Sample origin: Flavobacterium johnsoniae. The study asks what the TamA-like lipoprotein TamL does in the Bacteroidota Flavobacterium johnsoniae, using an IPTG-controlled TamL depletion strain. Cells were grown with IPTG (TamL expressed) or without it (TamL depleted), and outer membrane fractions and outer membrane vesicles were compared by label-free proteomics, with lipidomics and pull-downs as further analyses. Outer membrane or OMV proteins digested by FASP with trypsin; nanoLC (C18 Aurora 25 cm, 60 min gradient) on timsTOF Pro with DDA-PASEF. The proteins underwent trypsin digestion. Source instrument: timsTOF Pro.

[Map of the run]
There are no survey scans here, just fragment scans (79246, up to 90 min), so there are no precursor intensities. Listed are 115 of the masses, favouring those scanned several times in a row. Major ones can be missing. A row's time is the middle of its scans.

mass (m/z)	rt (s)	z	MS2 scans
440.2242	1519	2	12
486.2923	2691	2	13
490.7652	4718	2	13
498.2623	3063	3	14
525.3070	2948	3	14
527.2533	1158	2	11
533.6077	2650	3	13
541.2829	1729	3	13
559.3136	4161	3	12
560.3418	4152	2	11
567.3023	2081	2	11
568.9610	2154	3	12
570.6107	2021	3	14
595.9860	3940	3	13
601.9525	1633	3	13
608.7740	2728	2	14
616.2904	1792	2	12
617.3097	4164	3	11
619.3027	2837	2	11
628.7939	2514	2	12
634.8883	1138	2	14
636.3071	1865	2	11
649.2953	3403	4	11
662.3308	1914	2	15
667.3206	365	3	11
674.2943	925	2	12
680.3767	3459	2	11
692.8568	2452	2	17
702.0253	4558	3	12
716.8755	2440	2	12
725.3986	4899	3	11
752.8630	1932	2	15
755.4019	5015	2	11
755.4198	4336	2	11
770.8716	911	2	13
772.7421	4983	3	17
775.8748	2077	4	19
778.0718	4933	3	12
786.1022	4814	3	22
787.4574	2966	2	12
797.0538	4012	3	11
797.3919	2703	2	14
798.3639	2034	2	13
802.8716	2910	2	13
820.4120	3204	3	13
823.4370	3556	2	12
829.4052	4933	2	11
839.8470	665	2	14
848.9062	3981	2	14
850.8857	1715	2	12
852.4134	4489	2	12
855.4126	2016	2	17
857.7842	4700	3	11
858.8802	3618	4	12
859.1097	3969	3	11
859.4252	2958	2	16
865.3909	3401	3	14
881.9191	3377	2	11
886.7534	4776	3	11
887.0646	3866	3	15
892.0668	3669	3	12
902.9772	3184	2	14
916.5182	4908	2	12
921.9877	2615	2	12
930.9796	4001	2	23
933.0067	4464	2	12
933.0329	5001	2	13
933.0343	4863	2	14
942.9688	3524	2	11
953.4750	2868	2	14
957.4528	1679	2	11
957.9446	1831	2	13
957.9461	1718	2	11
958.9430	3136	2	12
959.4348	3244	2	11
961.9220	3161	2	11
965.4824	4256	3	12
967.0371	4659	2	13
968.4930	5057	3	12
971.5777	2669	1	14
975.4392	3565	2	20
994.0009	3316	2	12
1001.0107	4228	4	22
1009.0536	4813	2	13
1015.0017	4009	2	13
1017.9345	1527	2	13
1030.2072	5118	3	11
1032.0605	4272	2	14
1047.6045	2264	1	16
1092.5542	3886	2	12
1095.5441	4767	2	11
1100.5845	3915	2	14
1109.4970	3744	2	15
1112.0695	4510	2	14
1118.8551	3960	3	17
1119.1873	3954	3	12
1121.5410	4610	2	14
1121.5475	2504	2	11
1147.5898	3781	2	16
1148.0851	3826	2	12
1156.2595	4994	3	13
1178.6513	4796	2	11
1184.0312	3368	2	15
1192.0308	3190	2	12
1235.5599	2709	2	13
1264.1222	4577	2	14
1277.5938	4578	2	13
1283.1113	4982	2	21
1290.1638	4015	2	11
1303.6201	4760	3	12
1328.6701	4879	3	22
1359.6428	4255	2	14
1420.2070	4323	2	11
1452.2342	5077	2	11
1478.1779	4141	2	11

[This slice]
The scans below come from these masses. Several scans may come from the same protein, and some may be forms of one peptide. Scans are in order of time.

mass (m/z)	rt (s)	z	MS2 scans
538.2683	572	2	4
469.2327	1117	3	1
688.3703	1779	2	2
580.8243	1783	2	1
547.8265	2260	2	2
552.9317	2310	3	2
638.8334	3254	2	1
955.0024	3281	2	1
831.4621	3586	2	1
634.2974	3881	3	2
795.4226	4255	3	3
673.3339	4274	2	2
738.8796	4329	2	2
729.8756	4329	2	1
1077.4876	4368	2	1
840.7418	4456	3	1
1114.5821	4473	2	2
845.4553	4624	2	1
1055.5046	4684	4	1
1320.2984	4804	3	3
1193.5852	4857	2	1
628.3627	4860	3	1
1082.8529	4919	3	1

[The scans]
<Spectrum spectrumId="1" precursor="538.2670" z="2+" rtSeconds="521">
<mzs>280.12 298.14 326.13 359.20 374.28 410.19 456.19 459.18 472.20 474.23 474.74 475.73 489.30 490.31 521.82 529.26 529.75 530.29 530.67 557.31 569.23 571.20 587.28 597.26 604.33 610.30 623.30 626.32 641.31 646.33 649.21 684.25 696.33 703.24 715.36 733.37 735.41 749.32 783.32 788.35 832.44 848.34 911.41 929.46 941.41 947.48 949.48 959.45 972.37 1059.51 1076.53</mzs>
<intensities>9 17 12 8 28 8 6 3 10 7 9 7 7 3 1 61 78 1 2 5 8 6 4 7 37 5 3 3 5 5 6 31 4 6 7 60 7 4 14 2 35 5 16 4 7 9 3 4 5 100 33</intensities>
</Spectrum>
Annotation: {"y3": 374.28, "y4": 489.30, "y5": 604.33, "y6": 733.37, "y7": 832.44, "y8": 947.48, "y8++": 474.23, "b4": 472.20, "y6-H2O": 715.36, "y8-H2O": 929.46, "b3-NH3": 326.13, "b5-H2O": 569.23, "b6-H2O": 684.25, "b7-H2O": 783.32, "b8-H2O": 911.41, "p-H2O++": 529.26, "p-NH3++": 529.75}
Call: QDVEDDVKK 99%

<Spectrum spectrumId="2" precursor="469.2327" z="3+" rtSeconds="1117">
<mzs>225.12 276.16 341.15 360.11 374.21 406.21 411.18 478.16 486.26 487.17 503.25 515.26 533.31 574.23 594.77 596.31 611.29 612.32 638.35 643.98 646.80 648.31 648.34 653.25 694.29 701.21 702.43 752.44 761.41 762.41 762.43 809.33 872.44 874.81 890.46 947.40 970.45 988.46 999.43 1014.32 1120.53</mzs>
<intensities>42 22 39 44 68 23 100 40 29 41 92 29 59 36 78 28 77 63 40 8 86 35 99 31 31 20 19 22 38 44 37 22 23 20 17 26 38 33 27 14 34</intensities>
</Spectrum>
Annotation: {"y2": 276.16, "y4": 533.31, "y5": 648.34, "y6": 761.41, "y7": 890.46, "y8++": 503.25, "y9": 1120.53, "y10++": 611.29, "y11++": 646.80, "y7-H2O": 872.44, "y8-NH3": 988.46, "int. DDE": 360.11, "int. ELDK": 486.26}
Call: LATDDELDKETR 99%

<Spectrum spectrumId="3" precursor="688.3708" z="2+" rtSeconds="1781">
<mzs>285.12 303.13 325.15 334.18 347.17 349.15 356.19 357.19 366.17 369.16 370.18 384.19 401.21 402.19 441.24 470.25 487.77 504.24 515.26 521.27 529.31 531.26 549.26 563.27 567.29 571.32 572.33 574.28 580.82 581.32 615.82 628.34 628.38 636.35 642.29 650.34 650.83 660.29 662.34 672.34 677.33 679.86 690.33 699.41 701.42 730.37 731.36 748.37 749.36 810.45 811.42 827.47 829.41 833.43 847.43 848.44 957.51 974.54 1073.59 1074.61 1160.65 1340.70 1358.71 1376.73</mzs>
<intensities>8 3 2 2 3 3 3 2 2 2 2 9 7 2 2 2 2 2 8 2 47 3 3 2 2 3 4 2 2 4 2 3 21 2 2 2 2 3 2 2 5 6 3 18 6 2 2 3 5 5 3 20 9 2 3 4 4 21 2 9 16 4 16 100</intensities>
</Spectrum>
Annotation: {"y4": 529.31, "y5": 628.38, "y6": 699.41, "y7": 827.47, "y8": 974.54, "y8++": 487.77, "y10": 1160.65, "y10++": 580.82, "b3": 303.13, "b5": 549.26, "b6": 677.33, "b7": 748.37, "b8": 847.43, "y7-NH3": 810.45, "y8-NH3": 957.51, "b3-H2O": 285.12, "b4-H2O": 384.19, "b5-H2O": 531.26, "b6-NH3": 660.29, "b8-H2O": 829.41, "a5": 521.27, "p-NH3++": 679.86, "int. SVF": 334.18, "int. FQA": 347.17}
Call: SQSVFQAVPERK 99%

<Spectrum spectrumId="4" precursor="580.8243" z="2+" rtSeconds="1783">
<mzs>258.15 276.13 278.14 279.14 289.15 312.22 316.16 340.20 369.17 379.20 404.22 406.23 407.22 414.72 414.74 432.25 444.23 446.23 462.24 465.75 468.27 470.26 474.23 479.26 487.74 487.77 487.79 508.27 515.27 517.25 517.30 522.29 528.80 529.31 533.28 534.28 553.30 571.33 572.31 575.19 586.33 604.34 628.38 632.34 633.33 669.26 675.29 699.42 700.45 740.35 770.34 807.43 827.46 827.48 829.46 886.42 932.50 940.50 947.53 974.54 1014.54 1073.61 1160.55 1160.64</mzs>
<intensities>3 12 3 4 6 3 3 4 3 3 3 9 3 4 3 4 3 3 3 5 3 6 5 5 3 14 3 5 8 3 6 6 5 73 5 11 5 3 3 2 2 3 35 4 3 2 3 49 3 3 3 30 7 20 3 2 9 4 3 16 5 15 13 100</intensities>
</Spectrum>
Against scan 3, this peptide measures about 215.09 Da lighter. Shared peaks include scan 3's y4, y5, y6, y7, y8 and y8++. Shifted by that mass: that scan's b6 to 462.24 (b4 here), b7 to 533.28 (b5 here), b8 to 632.34 (b6 here).
Annotation: {"y3": 432.25, "y4": 529.31, "y5": 628.38, "y6": 699.42, "y7": 827.48, "y8": 974.54, "y8++": 487.77, "y9": 1073.61, "b4": 462.24, "b5": 533.28, "b6": 632.34, "b9": 1014.54, "y8-NH3++": 479.26, "y9-NH3++": 528.80, "b3-H2O": 316.16, "b4-H2O": 444.23, "b5-H2O": 515.27, "a6": 604.34, "p-NH3++": 572.31, "p": 1160.64, "int. FQ": 276.13}
Call: SVFQAVPERK 99%

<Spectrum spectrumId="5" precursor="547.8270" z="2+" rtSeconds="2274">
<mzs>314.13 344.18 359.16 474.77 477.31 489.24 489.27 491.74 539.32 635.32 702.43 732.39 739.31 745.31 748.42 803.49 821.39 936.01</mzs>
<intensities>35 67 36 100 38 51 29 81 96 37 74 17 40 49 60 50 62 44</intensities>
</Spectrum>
Annotation: {"y6": 702.43, "y7": 803.49, "b6": 748.42, "b8++": 474.77, "b4-NH3": 489.27, "p-NH3++": 539.32, "int. TLE": 344.18}
Call: KYTLEIVTK 99%

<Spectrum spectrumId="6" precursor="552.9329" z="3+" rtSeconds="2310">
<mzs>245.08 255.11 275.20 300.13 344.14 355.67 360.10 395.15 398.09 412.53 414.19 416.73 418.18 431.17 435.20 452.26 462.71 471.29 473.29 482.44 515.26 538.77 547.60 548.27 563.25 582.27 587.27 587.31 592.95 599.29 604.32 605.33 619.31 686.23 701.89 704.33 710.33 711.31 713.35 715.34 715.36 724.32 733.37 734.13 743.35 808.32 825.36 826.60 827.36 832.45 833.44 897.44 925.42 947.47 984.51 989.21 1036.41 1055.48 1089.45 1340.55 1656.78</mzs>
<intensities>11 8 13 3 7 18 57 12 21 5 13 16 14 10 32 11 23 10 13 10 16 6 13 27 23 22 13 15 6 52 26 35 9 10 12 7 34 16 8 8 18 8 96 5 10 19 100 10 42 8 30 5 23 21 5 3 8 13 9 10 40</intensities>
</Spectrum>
Compared with scan 1, the neutral mass is about 581.26 Da heavier. The peaks in common include scan 1's y5, y6, y7 and y8.
Annotation: {"y5": 604.32, "y6": 733.37, "y7": 832.45, "y7++": 416.73, "y8": 947.47, "b3": 435.20, "b4": 582.27, "b5": 710.33, "b5++": 355.67, "b6": 825.36, "b7++": 462.71, "y4-H2O": 471.29, "y5-NH3": 587.31, "y6-H2O": 715.36, "b2-NH3": 255.11, "b3-NH3": 418.18, "b6-NH3": 808.32, "p": 1656.78, "int. ED": 245.08, "int. EDD": 360.10}
Call: DRYFQDVEDDVKK 99%

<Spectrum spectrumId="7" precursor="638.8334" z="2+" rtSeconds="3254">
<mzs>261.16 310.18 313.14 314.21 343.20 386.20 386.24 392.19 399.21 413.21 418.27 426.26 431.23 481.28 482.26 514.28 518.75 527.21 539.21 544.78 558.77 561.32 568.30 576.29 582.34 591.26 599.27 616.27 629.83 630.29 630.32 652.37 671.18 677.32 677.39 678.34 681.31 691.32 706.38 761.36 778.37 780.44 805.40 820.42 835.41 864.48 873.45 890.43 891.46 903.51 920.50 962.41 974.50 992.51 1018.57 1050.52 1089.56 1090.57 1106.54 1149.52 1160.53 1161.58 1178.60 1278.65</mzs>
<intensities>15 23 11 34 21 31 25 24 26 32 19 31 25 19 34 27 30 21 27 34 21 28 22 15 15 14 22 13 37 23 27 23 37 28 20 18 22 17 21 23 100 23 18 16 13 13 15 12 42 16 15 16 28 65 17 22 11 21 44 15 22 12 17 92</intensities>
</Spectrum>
Annotation: {"y2": 310.18, "y5": 677.32, "y6": 778.37, "y7": 891.46, "y8": 992.51, "y9": 1106.54, "b4": 386.20, "b8": 820.42, "y6-NH3": 761.36, "y7-H2O": 873.45, "y8-H2O": 974.50, "y9-H2O++": 544.78, "b5-H2O": 481.28, "b5-NH3": 482.26, "p-H2O++": 629.83, "p-NH3++": 630.32}
Call: VANTLTYGFYK 99%

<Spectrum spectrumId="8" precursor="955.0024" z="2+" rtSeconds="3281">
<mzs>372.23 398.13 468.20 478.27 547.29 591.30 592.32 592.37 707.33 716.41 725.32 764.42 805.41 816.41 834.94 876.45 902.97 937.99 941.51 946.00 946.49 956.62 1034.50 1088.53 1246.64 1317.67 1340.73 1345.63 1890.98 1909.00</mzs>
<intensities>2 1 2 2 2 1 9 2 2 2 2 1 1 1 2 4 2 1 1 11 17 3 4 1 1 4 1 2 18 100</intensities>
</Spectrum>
Annotation: {"y5": 591.30, "y9": 1034.50, "y12": 1317.67, "b5": 592.32, "b15-H2O++": 816.41, "p-H2O++": 946.00, "p-NH3++": 946.49, "p": 1909.00}
Call: QINHVGLITEVNSDEIK 60%

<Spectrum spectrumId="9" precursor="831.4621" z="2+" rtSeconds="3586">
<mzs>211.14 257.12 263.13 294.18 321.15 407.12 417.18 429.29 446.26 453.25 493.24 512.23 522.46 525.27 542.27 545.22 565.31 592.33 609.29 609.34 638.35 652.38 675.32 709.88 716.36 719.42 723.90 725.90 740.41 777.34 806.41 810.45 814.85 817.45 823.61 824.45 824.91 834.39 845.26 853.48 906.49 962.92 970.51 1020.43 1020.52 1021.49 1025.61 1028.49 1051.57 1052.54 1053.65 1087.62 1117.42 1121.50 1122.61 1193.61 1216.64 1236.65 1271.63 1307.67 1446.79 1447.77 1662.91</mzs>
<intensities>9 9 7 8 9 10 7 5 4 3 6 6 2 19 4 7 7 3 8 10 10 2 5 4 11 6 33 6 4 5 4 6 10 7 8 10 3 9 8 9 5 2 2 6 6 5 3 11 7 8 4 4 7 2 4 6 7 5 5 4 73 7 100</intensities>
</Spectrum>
Annotation: {"y4": 446.26, "y9": 1051.57, "y10": 1122.61, "y11": 1236.65, "y13": 1446.79, "y13++": 723.90, "b7": 740.41, "b8": 853.48, "b11": 1216.64, "y8-NH3++": 453.25, "int. PINAE": 525.27}
Call: SKPINAEIVTYIDAK 99%

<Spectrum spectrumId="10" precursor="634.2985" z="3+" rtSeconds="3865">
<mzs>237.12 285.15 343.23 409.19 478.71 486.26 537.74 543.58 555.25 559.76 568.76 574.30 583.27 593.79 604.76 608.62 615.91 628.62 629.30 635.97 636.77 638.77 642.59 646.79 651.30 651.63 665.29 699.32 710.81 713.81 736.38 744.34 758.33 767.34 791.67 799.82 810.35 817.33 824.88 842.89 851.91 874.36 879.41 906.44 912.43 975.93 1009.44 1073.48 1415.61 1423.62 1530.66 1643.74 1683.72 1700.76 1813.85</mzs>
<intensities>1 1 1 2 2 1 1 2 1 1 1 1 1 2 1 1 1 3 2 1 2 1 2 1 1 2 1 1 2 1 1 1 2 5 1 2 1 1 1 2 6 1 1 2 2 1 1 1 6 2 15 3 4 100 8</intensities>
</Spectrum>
Annotation: {"y3": 409.19, "y8": 1073.48, "y9++": 593.79, "y10++": 651.30, "y11": 1415.61, "y12": 1530.66, "y13": 1643.74, "y14": 1700.76, "y15": 1813.85, "b5": 486.26, "y11-H2O++": 699.32, "y14-NH3": 1683.72, "b6-NH3": 583.27, "p-NH3+++": 628.62}
Call: SIGLDNDIDRTYEMMK 99%

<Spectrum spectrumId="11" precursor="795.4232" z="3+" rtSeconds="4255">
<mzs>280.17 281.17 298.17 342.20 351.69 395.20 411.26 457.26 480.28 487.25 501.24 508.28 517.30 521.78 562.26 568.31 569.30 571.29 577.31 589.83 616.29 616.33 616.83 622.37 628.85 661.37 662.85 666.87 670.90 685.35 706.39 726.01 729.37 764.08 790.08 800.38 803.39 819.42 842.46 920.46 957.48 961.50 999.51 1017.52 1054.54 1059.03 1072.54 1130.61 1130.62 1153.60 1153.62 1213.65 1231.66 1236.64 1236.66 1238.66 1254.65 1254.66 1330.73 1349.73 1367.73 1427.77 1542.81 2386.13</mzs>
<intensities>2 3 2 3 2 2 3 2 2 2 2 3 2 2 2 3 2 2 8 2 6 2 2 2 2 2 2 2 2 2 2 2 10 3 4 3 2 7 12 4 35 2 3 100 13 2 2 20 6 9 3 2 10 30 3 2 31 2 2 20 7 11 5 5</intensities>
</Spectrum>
Annotation: {"y5": 517.30, "y8": 819.42, "y9": 920.46, "y10": 1017.52, "y11": 1130.61, "y12": 1231.66, "y12++": 616.33, "y13": 1330.73, "y14": 1427.77, "y15": 1542.81, "b6": 616.29, "b7": 729.37, "b8": 842.46, "b9": 957.48, "b10": 1054.54, "b11": 1153.60, "b11++": 577.31, "b12": 1254.65, "b13": 1367.73, "y10-H2O": 999.51, "y12-H2O": 1213.65, "b12-H2O": 1236.64, "b13-H2O": 1349.73, "int. IID": 342.20, "int. PVTL": 411.26}
Call: RAEAGMIIDPVTLPTNSTIADAK 99%

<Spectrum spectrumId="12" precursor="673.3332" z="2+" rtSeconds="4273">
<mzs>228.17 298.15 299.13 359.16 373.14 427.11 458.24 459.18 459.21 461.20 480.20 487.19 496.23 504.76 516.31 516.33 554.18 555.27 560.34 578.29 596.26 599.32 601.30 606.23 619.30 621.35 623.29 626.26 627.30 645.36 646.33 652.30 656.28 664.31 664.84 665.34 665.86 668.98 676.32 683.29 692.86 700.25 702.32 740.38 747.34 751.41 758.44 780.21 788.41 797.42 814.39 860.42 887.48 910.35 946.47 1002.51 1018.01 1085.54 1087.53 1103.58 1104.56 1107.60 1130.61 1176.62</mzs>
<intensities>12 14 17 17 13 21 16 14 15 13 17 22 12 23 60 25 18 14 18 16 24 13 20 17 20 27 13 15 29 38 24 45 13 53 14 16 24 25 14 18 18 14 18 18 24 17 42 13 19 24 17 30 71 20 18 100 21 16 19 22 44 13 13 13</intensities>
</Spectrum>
Annotation: {"y4": 516.31, "y5": 645.36, "y6": 758.44, "y7": 887.48, "y8": 1002.51, "b5": 459.18, "y9-H2O": 1085.54, "b7-H2O": 683.29, "int. TDEL": 459.21}
Call: GNATDELEDILR 99%

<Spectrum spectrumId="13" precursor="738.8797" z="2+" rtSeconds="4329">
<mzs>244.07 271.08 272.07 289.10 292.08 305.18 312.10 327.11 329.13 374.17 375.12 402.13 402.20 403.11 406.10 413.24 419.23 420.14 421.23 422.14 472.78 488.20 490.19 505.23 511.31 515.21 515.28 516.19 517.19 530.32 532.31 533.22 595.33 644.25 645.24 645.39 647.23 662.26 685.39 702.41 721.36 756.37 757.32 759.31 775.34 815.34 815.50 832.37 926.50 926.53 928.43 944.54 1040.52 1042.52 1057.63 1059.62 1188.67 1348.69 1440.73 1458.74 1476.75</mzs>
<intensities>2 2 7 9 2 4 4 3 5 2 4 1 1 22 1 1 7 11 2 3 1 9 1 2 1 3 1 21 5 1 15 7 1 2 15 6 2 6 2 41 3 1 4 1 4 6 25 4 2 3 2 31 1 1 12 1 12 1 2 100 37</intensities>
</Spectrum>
Annotation: {"y3": 305.18, "y4": 419.23, "y5": 532.31, "y6": 645.39, "y7": 702.41, "y8": 815.50, "y9": 944.54, "y9++": 472.78, "y10": 1057.63, "y11": 1188.67, "y12": 1348.69, "b2": 289.10, "b3": 420.14, "b4": 533.22, "b5": 662.26, "b6": 775.34, "b7": 832.37, "y4-NH3": 402.20, "y5-NH3": 515.28, "y7-NH3": 685.39, "y9-H2O": 926.53, "b2-H2O": 271.08, "b2-NH3": 272.07, "b3-H2O": 402.13, "b3-NH3": 403.11, "b4-H2O": 515.21, "b4-NH3": 516.19, "b5-H2O": 644.25, "b5-NH3": 645.24, "b6-H2O": 757.32, "b7-NH3": 815.34, "b8-NH3": 928.43, "b9-H2O": 1040.52, "p": 1476.75, "int. C(cam)M": 292.08, "int. MIE": 374.17, "int. IELG": 413.24}
Call: QC(cam)MIELGILNSAK 99%

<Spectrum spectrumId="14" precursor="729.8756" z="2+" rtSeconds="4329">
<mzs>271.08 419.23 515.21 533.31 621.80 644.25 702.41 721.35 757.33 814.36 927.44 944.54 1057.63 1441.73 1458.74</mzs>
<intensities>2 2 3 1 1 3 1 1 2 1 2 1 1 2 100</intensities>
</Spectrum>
Annotation: nothing assigned
Call: no reliable match

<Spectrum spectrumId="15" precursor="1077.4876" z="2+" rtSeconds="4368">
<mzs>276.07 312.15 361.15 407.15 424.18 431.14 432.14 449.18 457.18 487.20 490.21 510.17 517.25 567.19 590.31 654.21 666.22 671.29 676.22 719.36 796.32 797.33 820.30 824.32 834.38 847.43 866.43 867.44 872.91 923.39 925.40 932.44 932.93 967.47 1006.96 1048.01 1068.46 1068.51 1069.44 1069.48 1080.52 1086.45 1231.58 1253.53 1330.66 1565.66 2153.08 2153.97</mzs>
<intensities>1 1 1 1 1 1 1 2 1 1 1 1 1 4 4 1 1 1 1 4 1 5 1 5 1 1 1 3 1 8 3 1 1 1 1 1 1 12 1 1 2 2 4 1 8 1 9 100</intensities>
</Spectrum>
Annotation: {"y5": 590.31, "y6": 719.36, "y7": 866.43, "y8": 967.47, "y9": 1068.51, "y10": 1231.58, "y11": 1330.66, "b4": 407.15, "b5": 567.19, "b6": 654.21, "b8": 824.32, "b9": 923.39, "b10": 1086.45, "a8": 796.32, "p-H2O++": 1068.46, "p": 2153.97, "int. FDC(cam)S": 510.17}
Call: SGFDC(cam)SGLVYTTFESENIK 99%

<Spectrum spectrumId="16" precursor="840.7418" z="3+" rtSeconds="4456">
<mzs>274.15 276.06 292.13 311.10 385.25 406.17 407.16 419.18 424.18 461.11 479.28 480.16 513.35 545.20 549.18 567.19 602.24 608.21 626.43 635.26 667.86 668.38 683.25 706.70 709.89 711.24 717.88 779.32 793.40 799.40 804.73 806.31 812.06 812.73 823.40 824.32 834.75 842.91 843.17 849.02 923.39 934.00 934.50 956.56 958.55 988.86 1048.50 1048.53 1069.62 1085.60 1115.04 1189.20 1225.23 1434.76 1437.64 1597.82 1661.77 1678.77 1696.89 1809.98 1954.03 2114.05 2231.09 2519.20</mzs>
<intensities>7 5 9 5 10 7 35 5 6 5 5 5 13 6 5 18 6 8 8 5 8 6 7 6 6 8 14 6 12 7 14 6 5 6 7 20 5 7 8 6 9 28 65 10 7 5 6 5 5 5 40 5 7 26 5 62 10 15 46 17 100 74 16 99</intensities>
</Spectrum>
Relative to scan 15, the neutral mass is about 366.24 Da heavier. The peaks in common include that scan's b4, b5, b8 and b9. Moved by the same mass: scan 15's y5 to 956.56 (y8 here), y6 to 1085.60 (y9 here), y9 to 1434.76 (y12 here), y10 to 1597.82 (y13 here), y11 to 1696.89 (y14 here).
Annotation: {"y3": 385.25, "y4": 513.35, "y5": 626.43, "y8": 956.56, "y9": 1085.60, "y12": 1434.76, "y12++": 717.88, "y13": 1597.82, "y13++": 799.40, "y14": 1696.89, "y15": 1809.98, "y16++": 934.00, "y17": 1954.03, "y18": 2114.05, "y19++": 1115.04, "b3": 292.13, "b4": 407.16, "b5": 567.19, "b7": 711.24, "b8": 824.32, "b9": 923.39, "y18-H2O++": 1048.53, "b5-H2O": 549.18, "b8-H2O": 806.31, "a7": 683.25, "p-H2O+++": 834.75}
Call: SGFDC(cam)SGLVYTTFESENIKLPR 99%

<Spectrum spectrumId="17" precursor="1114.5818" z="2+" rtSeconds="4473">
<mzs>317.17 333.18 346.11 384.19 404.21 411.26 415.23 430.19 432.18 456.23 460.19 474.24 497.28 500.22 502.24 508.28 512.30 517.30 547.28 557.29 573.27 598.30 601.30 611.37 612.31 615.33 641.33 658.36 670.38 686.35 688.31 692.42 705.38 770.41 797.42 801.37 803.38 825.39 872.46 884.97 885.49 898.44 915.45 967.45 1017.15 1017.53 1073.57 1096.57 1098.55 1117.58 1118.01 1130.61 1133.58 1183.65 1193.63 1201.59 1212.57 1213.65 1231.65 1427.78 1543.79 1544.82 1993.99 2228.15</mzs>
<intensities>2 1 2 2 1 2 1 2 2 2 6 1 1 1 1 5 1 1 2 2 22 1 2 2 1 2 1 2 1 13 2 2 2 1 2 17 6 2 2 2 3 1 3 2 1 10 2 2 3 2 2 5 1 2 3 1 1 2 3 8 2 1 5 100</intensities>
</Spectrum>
Against scan 11, this peptide measures about 156.10 Da lighter. Recurring here: that scan's y5, y10, y11, y12 and y14. Moved by the same mass: that scan's b6 to 460.19 (b5 here), b7 to 573.27 (b6 here), b8 to 686.35 (b7 here), b9 to 801.37 (b8 here), b10 to 898.44 (b9 here).
Annotation: {"y3": 333.18, "y4": 404.21, "y5": 517.30, "y7": 705.38, "y10": 1017.53, "y11": 1130.61, "y12": 1231.65, "y14": 1427.78, "y17++": 884.97, "b5": 460.19, "b6": 573.27, "b7": 686.35, "b8": 801.37, "b9": 898.44, "b11": 1098.55, "y11-NH3++": 557.29, "y12-H2O": 1213.65, "b12-H2O": 1193.63, "b20-NH3": 1993.99, "a7": 658.36, "p": 2228.15, "int. PVTL": 411.26, "int. GMII": 415.23}
Call: AEAGMIIDPVTLPTNSTIADAK 99%

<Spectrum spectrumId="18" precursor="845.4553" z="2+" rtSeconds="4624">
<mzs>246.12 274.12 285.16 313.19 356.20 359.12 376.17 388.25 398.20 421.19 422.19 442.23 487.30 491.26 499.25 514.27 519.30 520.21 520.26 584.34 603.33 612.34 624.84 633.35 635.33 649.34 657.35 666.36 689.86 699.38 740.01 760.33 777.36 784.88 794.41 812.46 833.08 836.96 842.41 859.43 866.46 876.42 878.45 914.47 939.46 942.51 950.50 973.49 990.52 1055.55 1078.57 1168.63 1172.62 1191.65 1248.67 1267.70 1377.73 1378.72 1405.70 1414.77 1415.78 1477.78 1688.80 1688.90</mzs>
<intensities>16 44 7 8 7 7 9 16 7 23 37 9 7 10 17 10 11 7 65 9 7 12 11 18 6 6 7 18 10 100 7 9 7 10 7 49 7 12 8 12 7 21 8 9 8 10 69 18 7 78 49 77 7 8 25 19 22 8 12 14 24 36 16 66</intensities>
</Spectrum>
Annotation: {"y4": 388.25, "y5": 519.30, "y6": 666.36, "y9": 950.50, "y10": 1078.57, "y11": 1191.65, "y12": 1248.67, "y12++": 624.84, "y13": 1377.73, "b3": 313.19, "b4": 442.23, "b5": 499.25, "b6": 612.34, "y6-NH3": 649.34, "a6": 584.34, "int. GNL": 285.16}
Call: NVVEGLQGNLFMLAGK 99%
Another precursor seems to contribute: C(cam)IFVINELPDLQAR (2+), giving b2 274.12, b3 421.19, y4 487.30, b4 520.26, b5 633.35, y6 699.38, y7 812.46, y9 1055.55, y10 1168.63, y11 1267.70, y12 1414.77

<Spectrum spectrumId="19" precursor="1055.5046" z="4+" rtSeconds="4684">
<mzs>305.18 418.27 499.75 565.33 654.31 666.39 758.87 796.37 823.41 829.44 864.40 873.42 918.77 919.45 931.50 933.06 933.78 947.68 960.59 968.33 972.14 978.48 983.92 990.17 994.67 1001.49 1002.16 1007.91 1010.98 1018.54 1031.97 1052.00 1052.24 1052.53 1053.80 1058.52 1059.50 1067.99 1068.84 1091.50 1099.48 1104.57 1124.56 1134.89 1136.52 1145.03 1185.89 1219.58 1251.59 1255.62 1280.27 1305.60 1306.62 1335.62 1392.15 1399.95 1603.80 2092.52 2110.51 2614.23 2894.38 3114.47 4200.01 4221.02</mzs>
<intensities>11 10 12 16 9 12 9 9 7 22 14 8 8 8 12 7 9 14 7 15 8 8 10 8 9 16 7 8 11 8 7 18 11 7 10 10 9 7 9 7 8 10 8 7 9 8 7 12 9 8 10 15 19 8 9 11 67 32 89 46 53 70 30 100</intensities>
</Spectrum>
Annotation: {"y3": 305.18, "y4": 418.27, "y5": 565.33, "y6": 666.39, "y7": 829.44, "y10": 1104.57, "y11": 1219.58, "y12": 1306.62, "y15": 1603.80, "b13++": 758.87, "b14++": 823.41, "b16++": 978.48, "b19++": 1145.03, "b22++": 1251.59, "b35+++": 1305.60, "b19-NH3++": 1136.52, "b25-NH3++": 1392.15}
Call: MKDFNPADKIQDLQ(deam)YFGEFGGVNPSISDSSTYTFLSAK 45%; MKDFN(deam)PADKIQDLQYFGEFGGVNPSISDSSTYTFLSAK 20%; MKDFNPADKIQ(deam)DLQYFGEFGGVNPSISDSSTYTFLSAK 15%

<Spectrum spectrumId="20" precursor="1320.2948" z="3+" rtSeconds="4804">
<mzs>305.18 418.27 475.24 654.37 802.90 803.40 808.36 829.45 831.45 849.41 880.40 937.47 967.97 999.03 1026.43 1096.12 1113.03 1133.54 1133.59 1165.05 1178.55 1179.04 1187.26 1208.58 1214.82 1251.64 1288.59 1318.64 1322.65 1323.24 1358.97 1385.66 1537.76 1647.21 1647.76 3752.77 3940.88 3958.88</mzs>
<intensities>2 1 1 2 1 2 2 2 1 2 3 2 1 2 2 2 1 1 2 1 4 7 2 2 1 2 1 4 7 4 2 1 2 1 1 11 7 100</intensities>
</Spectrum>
Annotation: {"y3": 305.18, "y4": 418.27, "y7": 829.45, "y18++": 937.47, "b21++": 1178.55, "p": 3958.88}
Call: DFNPADKIQDLQYFGEFGGVNPSISDSSTYTFLSAK 60%

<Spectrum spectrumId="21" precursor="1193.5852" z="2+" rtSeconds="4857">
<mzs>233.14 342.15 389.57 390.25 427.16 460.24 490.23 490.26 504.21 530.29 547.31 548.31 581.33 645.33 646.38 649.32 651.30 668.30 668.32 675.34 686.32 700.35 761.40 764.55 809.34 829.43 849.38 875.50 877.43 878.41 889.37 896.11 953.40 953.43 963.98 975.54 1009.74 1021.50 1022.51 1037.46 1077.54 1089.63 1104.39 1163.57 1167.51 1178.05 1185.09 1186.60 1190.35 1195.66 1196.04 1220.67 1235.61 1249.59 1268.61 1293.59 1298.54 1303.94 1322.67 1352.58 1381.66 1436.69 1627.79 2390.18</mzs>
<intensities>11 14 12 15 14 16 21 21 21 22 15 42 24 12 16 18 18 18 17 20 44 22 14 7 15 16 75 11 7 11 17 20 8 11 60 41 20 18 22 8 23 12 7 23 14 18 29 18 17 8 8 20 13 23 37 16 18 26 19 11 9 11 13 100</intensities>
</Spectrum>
Annotation: {"y5": 547.31, "y6": 646.38, "y7": 761.40, "y9": 975.54, "y18++": 963.98, "y20++": 1077.54, "b6": 686.32, "b7": 849.38, "b11": 1167.51, "b12": 1298.54, "b6-H2O": 668.30, "b8-NH3": 889.37, "p-NH3++": 1185.09, "int. NPEY": 504.21}
Call: TMINPEYGFGGMLTIDVGTLEK 90%

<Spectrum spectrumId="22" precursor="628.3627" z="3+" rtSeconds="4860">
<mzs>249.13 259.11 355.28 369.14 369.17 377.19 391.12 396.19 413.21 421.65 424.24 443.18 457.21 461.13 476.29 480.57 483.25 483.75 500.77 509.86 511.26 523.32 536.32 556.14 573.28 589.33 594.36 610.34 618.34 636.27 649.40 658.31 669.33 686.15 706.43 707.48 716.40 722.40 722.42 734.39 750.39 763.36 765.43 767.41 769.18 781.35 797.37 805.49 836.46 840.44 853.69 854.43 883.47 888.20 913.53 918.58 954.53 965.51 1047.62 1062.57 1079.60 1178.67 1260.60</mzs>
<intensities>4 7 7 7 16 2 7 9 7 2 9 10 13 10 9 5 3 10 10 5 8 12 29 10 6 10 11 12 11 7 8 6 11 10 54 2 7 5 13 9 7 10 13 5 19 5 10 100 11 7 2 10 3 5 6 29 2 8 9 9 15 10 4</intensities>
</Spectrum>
Annotation: {"y4": 536.32, "y5": 649.40, "y6": 706.43, "y7": 805.49, "y8": 918.58, "y9": 1047.62, "b5": 523.32, "b6": 594.36, "b7": 722.42, "b8": 836.46, "b9": 965.51, "int. TF": 249.13, "int. VNAQ": 413.21}
Call: LPVVNAQNELVGLITFR 99%

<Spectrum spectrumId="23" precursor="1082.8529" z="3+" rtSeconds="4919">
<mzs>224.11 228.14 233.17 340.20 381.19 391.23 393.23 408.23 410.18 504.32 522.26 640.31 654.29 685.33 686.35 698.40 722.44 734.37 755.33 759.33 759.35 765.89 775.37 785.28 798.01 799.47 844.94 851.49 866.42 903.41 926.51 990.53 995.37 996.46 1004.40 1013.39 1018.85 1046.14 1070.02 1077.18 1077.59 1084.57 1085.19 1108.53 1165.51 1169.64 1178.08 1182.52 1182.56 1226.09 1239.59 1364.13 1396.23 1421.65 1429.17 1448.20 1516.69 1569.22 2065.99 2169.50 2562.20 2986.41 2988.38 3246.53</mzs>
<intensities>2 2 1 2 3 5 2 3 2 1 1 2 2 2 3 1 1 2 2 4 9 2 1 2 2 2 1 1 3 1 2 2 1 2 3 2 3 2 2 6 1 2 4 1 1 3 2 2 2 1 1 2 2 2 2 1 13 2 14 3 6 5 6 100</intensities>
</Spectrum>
Annotation: {"y3": 391.23, "y4": 504.32, "y6": 734.37, "y12": 1516.69, "y17": 2065.99, "y21": 2562.20, "y24": 2986.41, "b3": 408.23, "b4": 522.26, "b5": 685.33, "b6-NH3": 755.33, "a2": 233.17, "p-NH3+++": 1077.18, "p": 3246.53}
Call: IFFNYSDFFPNKPIPYFNTC(cam)DDIPFK 90%

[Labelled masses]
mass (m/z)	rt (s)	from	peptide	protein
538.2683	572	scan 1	QDVEDDVKK	guaB
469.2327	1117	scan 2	LATDDELDKETR	Uncharacterized membrane protein YccC (A0A1M5P8F5)
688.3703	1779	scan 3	SQSVFQAVPERK	Hypothetical lipoprotein (A5FK08)
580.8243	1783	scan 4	SVFQAVPERK	Hypothetical lipoprotein (A5FK08)
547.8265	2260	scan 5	KYTLEIVTK	Hypothetical lipoprotein (A5FK08)
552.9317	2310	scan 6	DRYFQDVEDDVKK	guaB
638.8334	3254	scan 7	VANTLTYGFYK	Aspartate kinase (A0A1M5GK88)
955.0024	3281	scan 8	QINHVGLITEVNSDEIK (uncertain)	NlpC/P60 family protein (A0A1M5GQA4), if the peptide is right
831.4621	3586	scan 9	SKPINAEIVTYIDAK	AsmA family protein (A5FF12)
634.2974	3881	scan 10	SIGLDNDIDRTYEMMK	Cystathionine gamma-synthase (A5FI08)
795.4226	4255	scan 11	RAEAGMIIDPVTLPTNSTIADAK	guaB
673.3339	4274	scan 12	GNATDELEDILR	Aspartate kinase (A0A1M5GK88)
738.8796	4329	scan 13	QC(cam)MIELGILNSAK	Cystathionine gamma-synthase (A5FI08)
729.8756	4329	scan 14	unassigned	-
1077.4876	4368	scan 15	SGFDC(cam)SGLVYTTFESENIK	NlpC/P60 family protein (A0A1M5GQA4)
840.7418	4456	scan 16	SGFDC(cam)SGLVYTTFESENIKLPR	NlpC/P60 family protein (A0A1M5GQA4)
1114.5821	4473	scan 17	AEAGMIIDPVTLPTNSTIADAK	guaB
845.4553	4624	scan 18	NVVEGLQGNLFMLAGK	branched-chain-amino-acid transaminase (A0A1M5KL88)
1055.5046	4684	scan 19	MKDFNPADKIQDLQ(deam)YFGEFGGVNPSISDSSTYTFLSAK (site uncertain)	Cystathionine gamma-synthase (A5FI08)
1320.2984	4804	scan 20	DFNPADKIQDLQYFGEFGGVNPSISDSSTYTFLSAK (uncertain)	Cystathionine gamma-synthase (A5FI08), if the peptide is right
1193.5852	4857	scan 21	TMINPEYGFGGMLTIDVGTLEK	Cystathionine gamma-synthase (A5FI08)
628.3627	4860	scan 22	LPVVNAQNELVGLITFR	guaB
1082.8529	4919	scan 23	IFFNYSDFFPNKPIPYFNTC(cam)DDIPFK	Hypothetical lipoprotein (A5FK08)

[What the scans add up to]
- Scans 1, 6, 11, 17 and 22: 5 peptides of Inosine-5'-monophosphate dehydrogenase (guaB, A0A1M7C5P0). These scans cover residues 92-114, 186-202 and 403-415 of its 490 residues.
- Scans 3, 4, 5 and 23: 4 peptides of Hypothetical lipoprotein (Fjoh_1435, A5FK08). These scans cover residues 94-113 and 310-335 of its 391 residues.
- Scans 7 and 12: 2 peptides of Aspartate kinase (SAMN05444388_101444, A0A1M5GK88). These scans cover residues 42-53 and 563-573 of its 804 residues.
- Scans 10, 13, 19 and 21: 4 peptides of Cystathionine gamma-synthase (Fjoh_2131, A5FI08). These scans cover residues 1-38, 299-320 and 376-404 of its 414 residues. Scan 20 may belong here too.
- Scans 15 and 16: 2 peptides of NlpC/P60 family protein (SAMN05444388_101515, A0A1M5GQA4). These scans cover residues 64-85 of its 165 residues. Scan 8 may belong here too.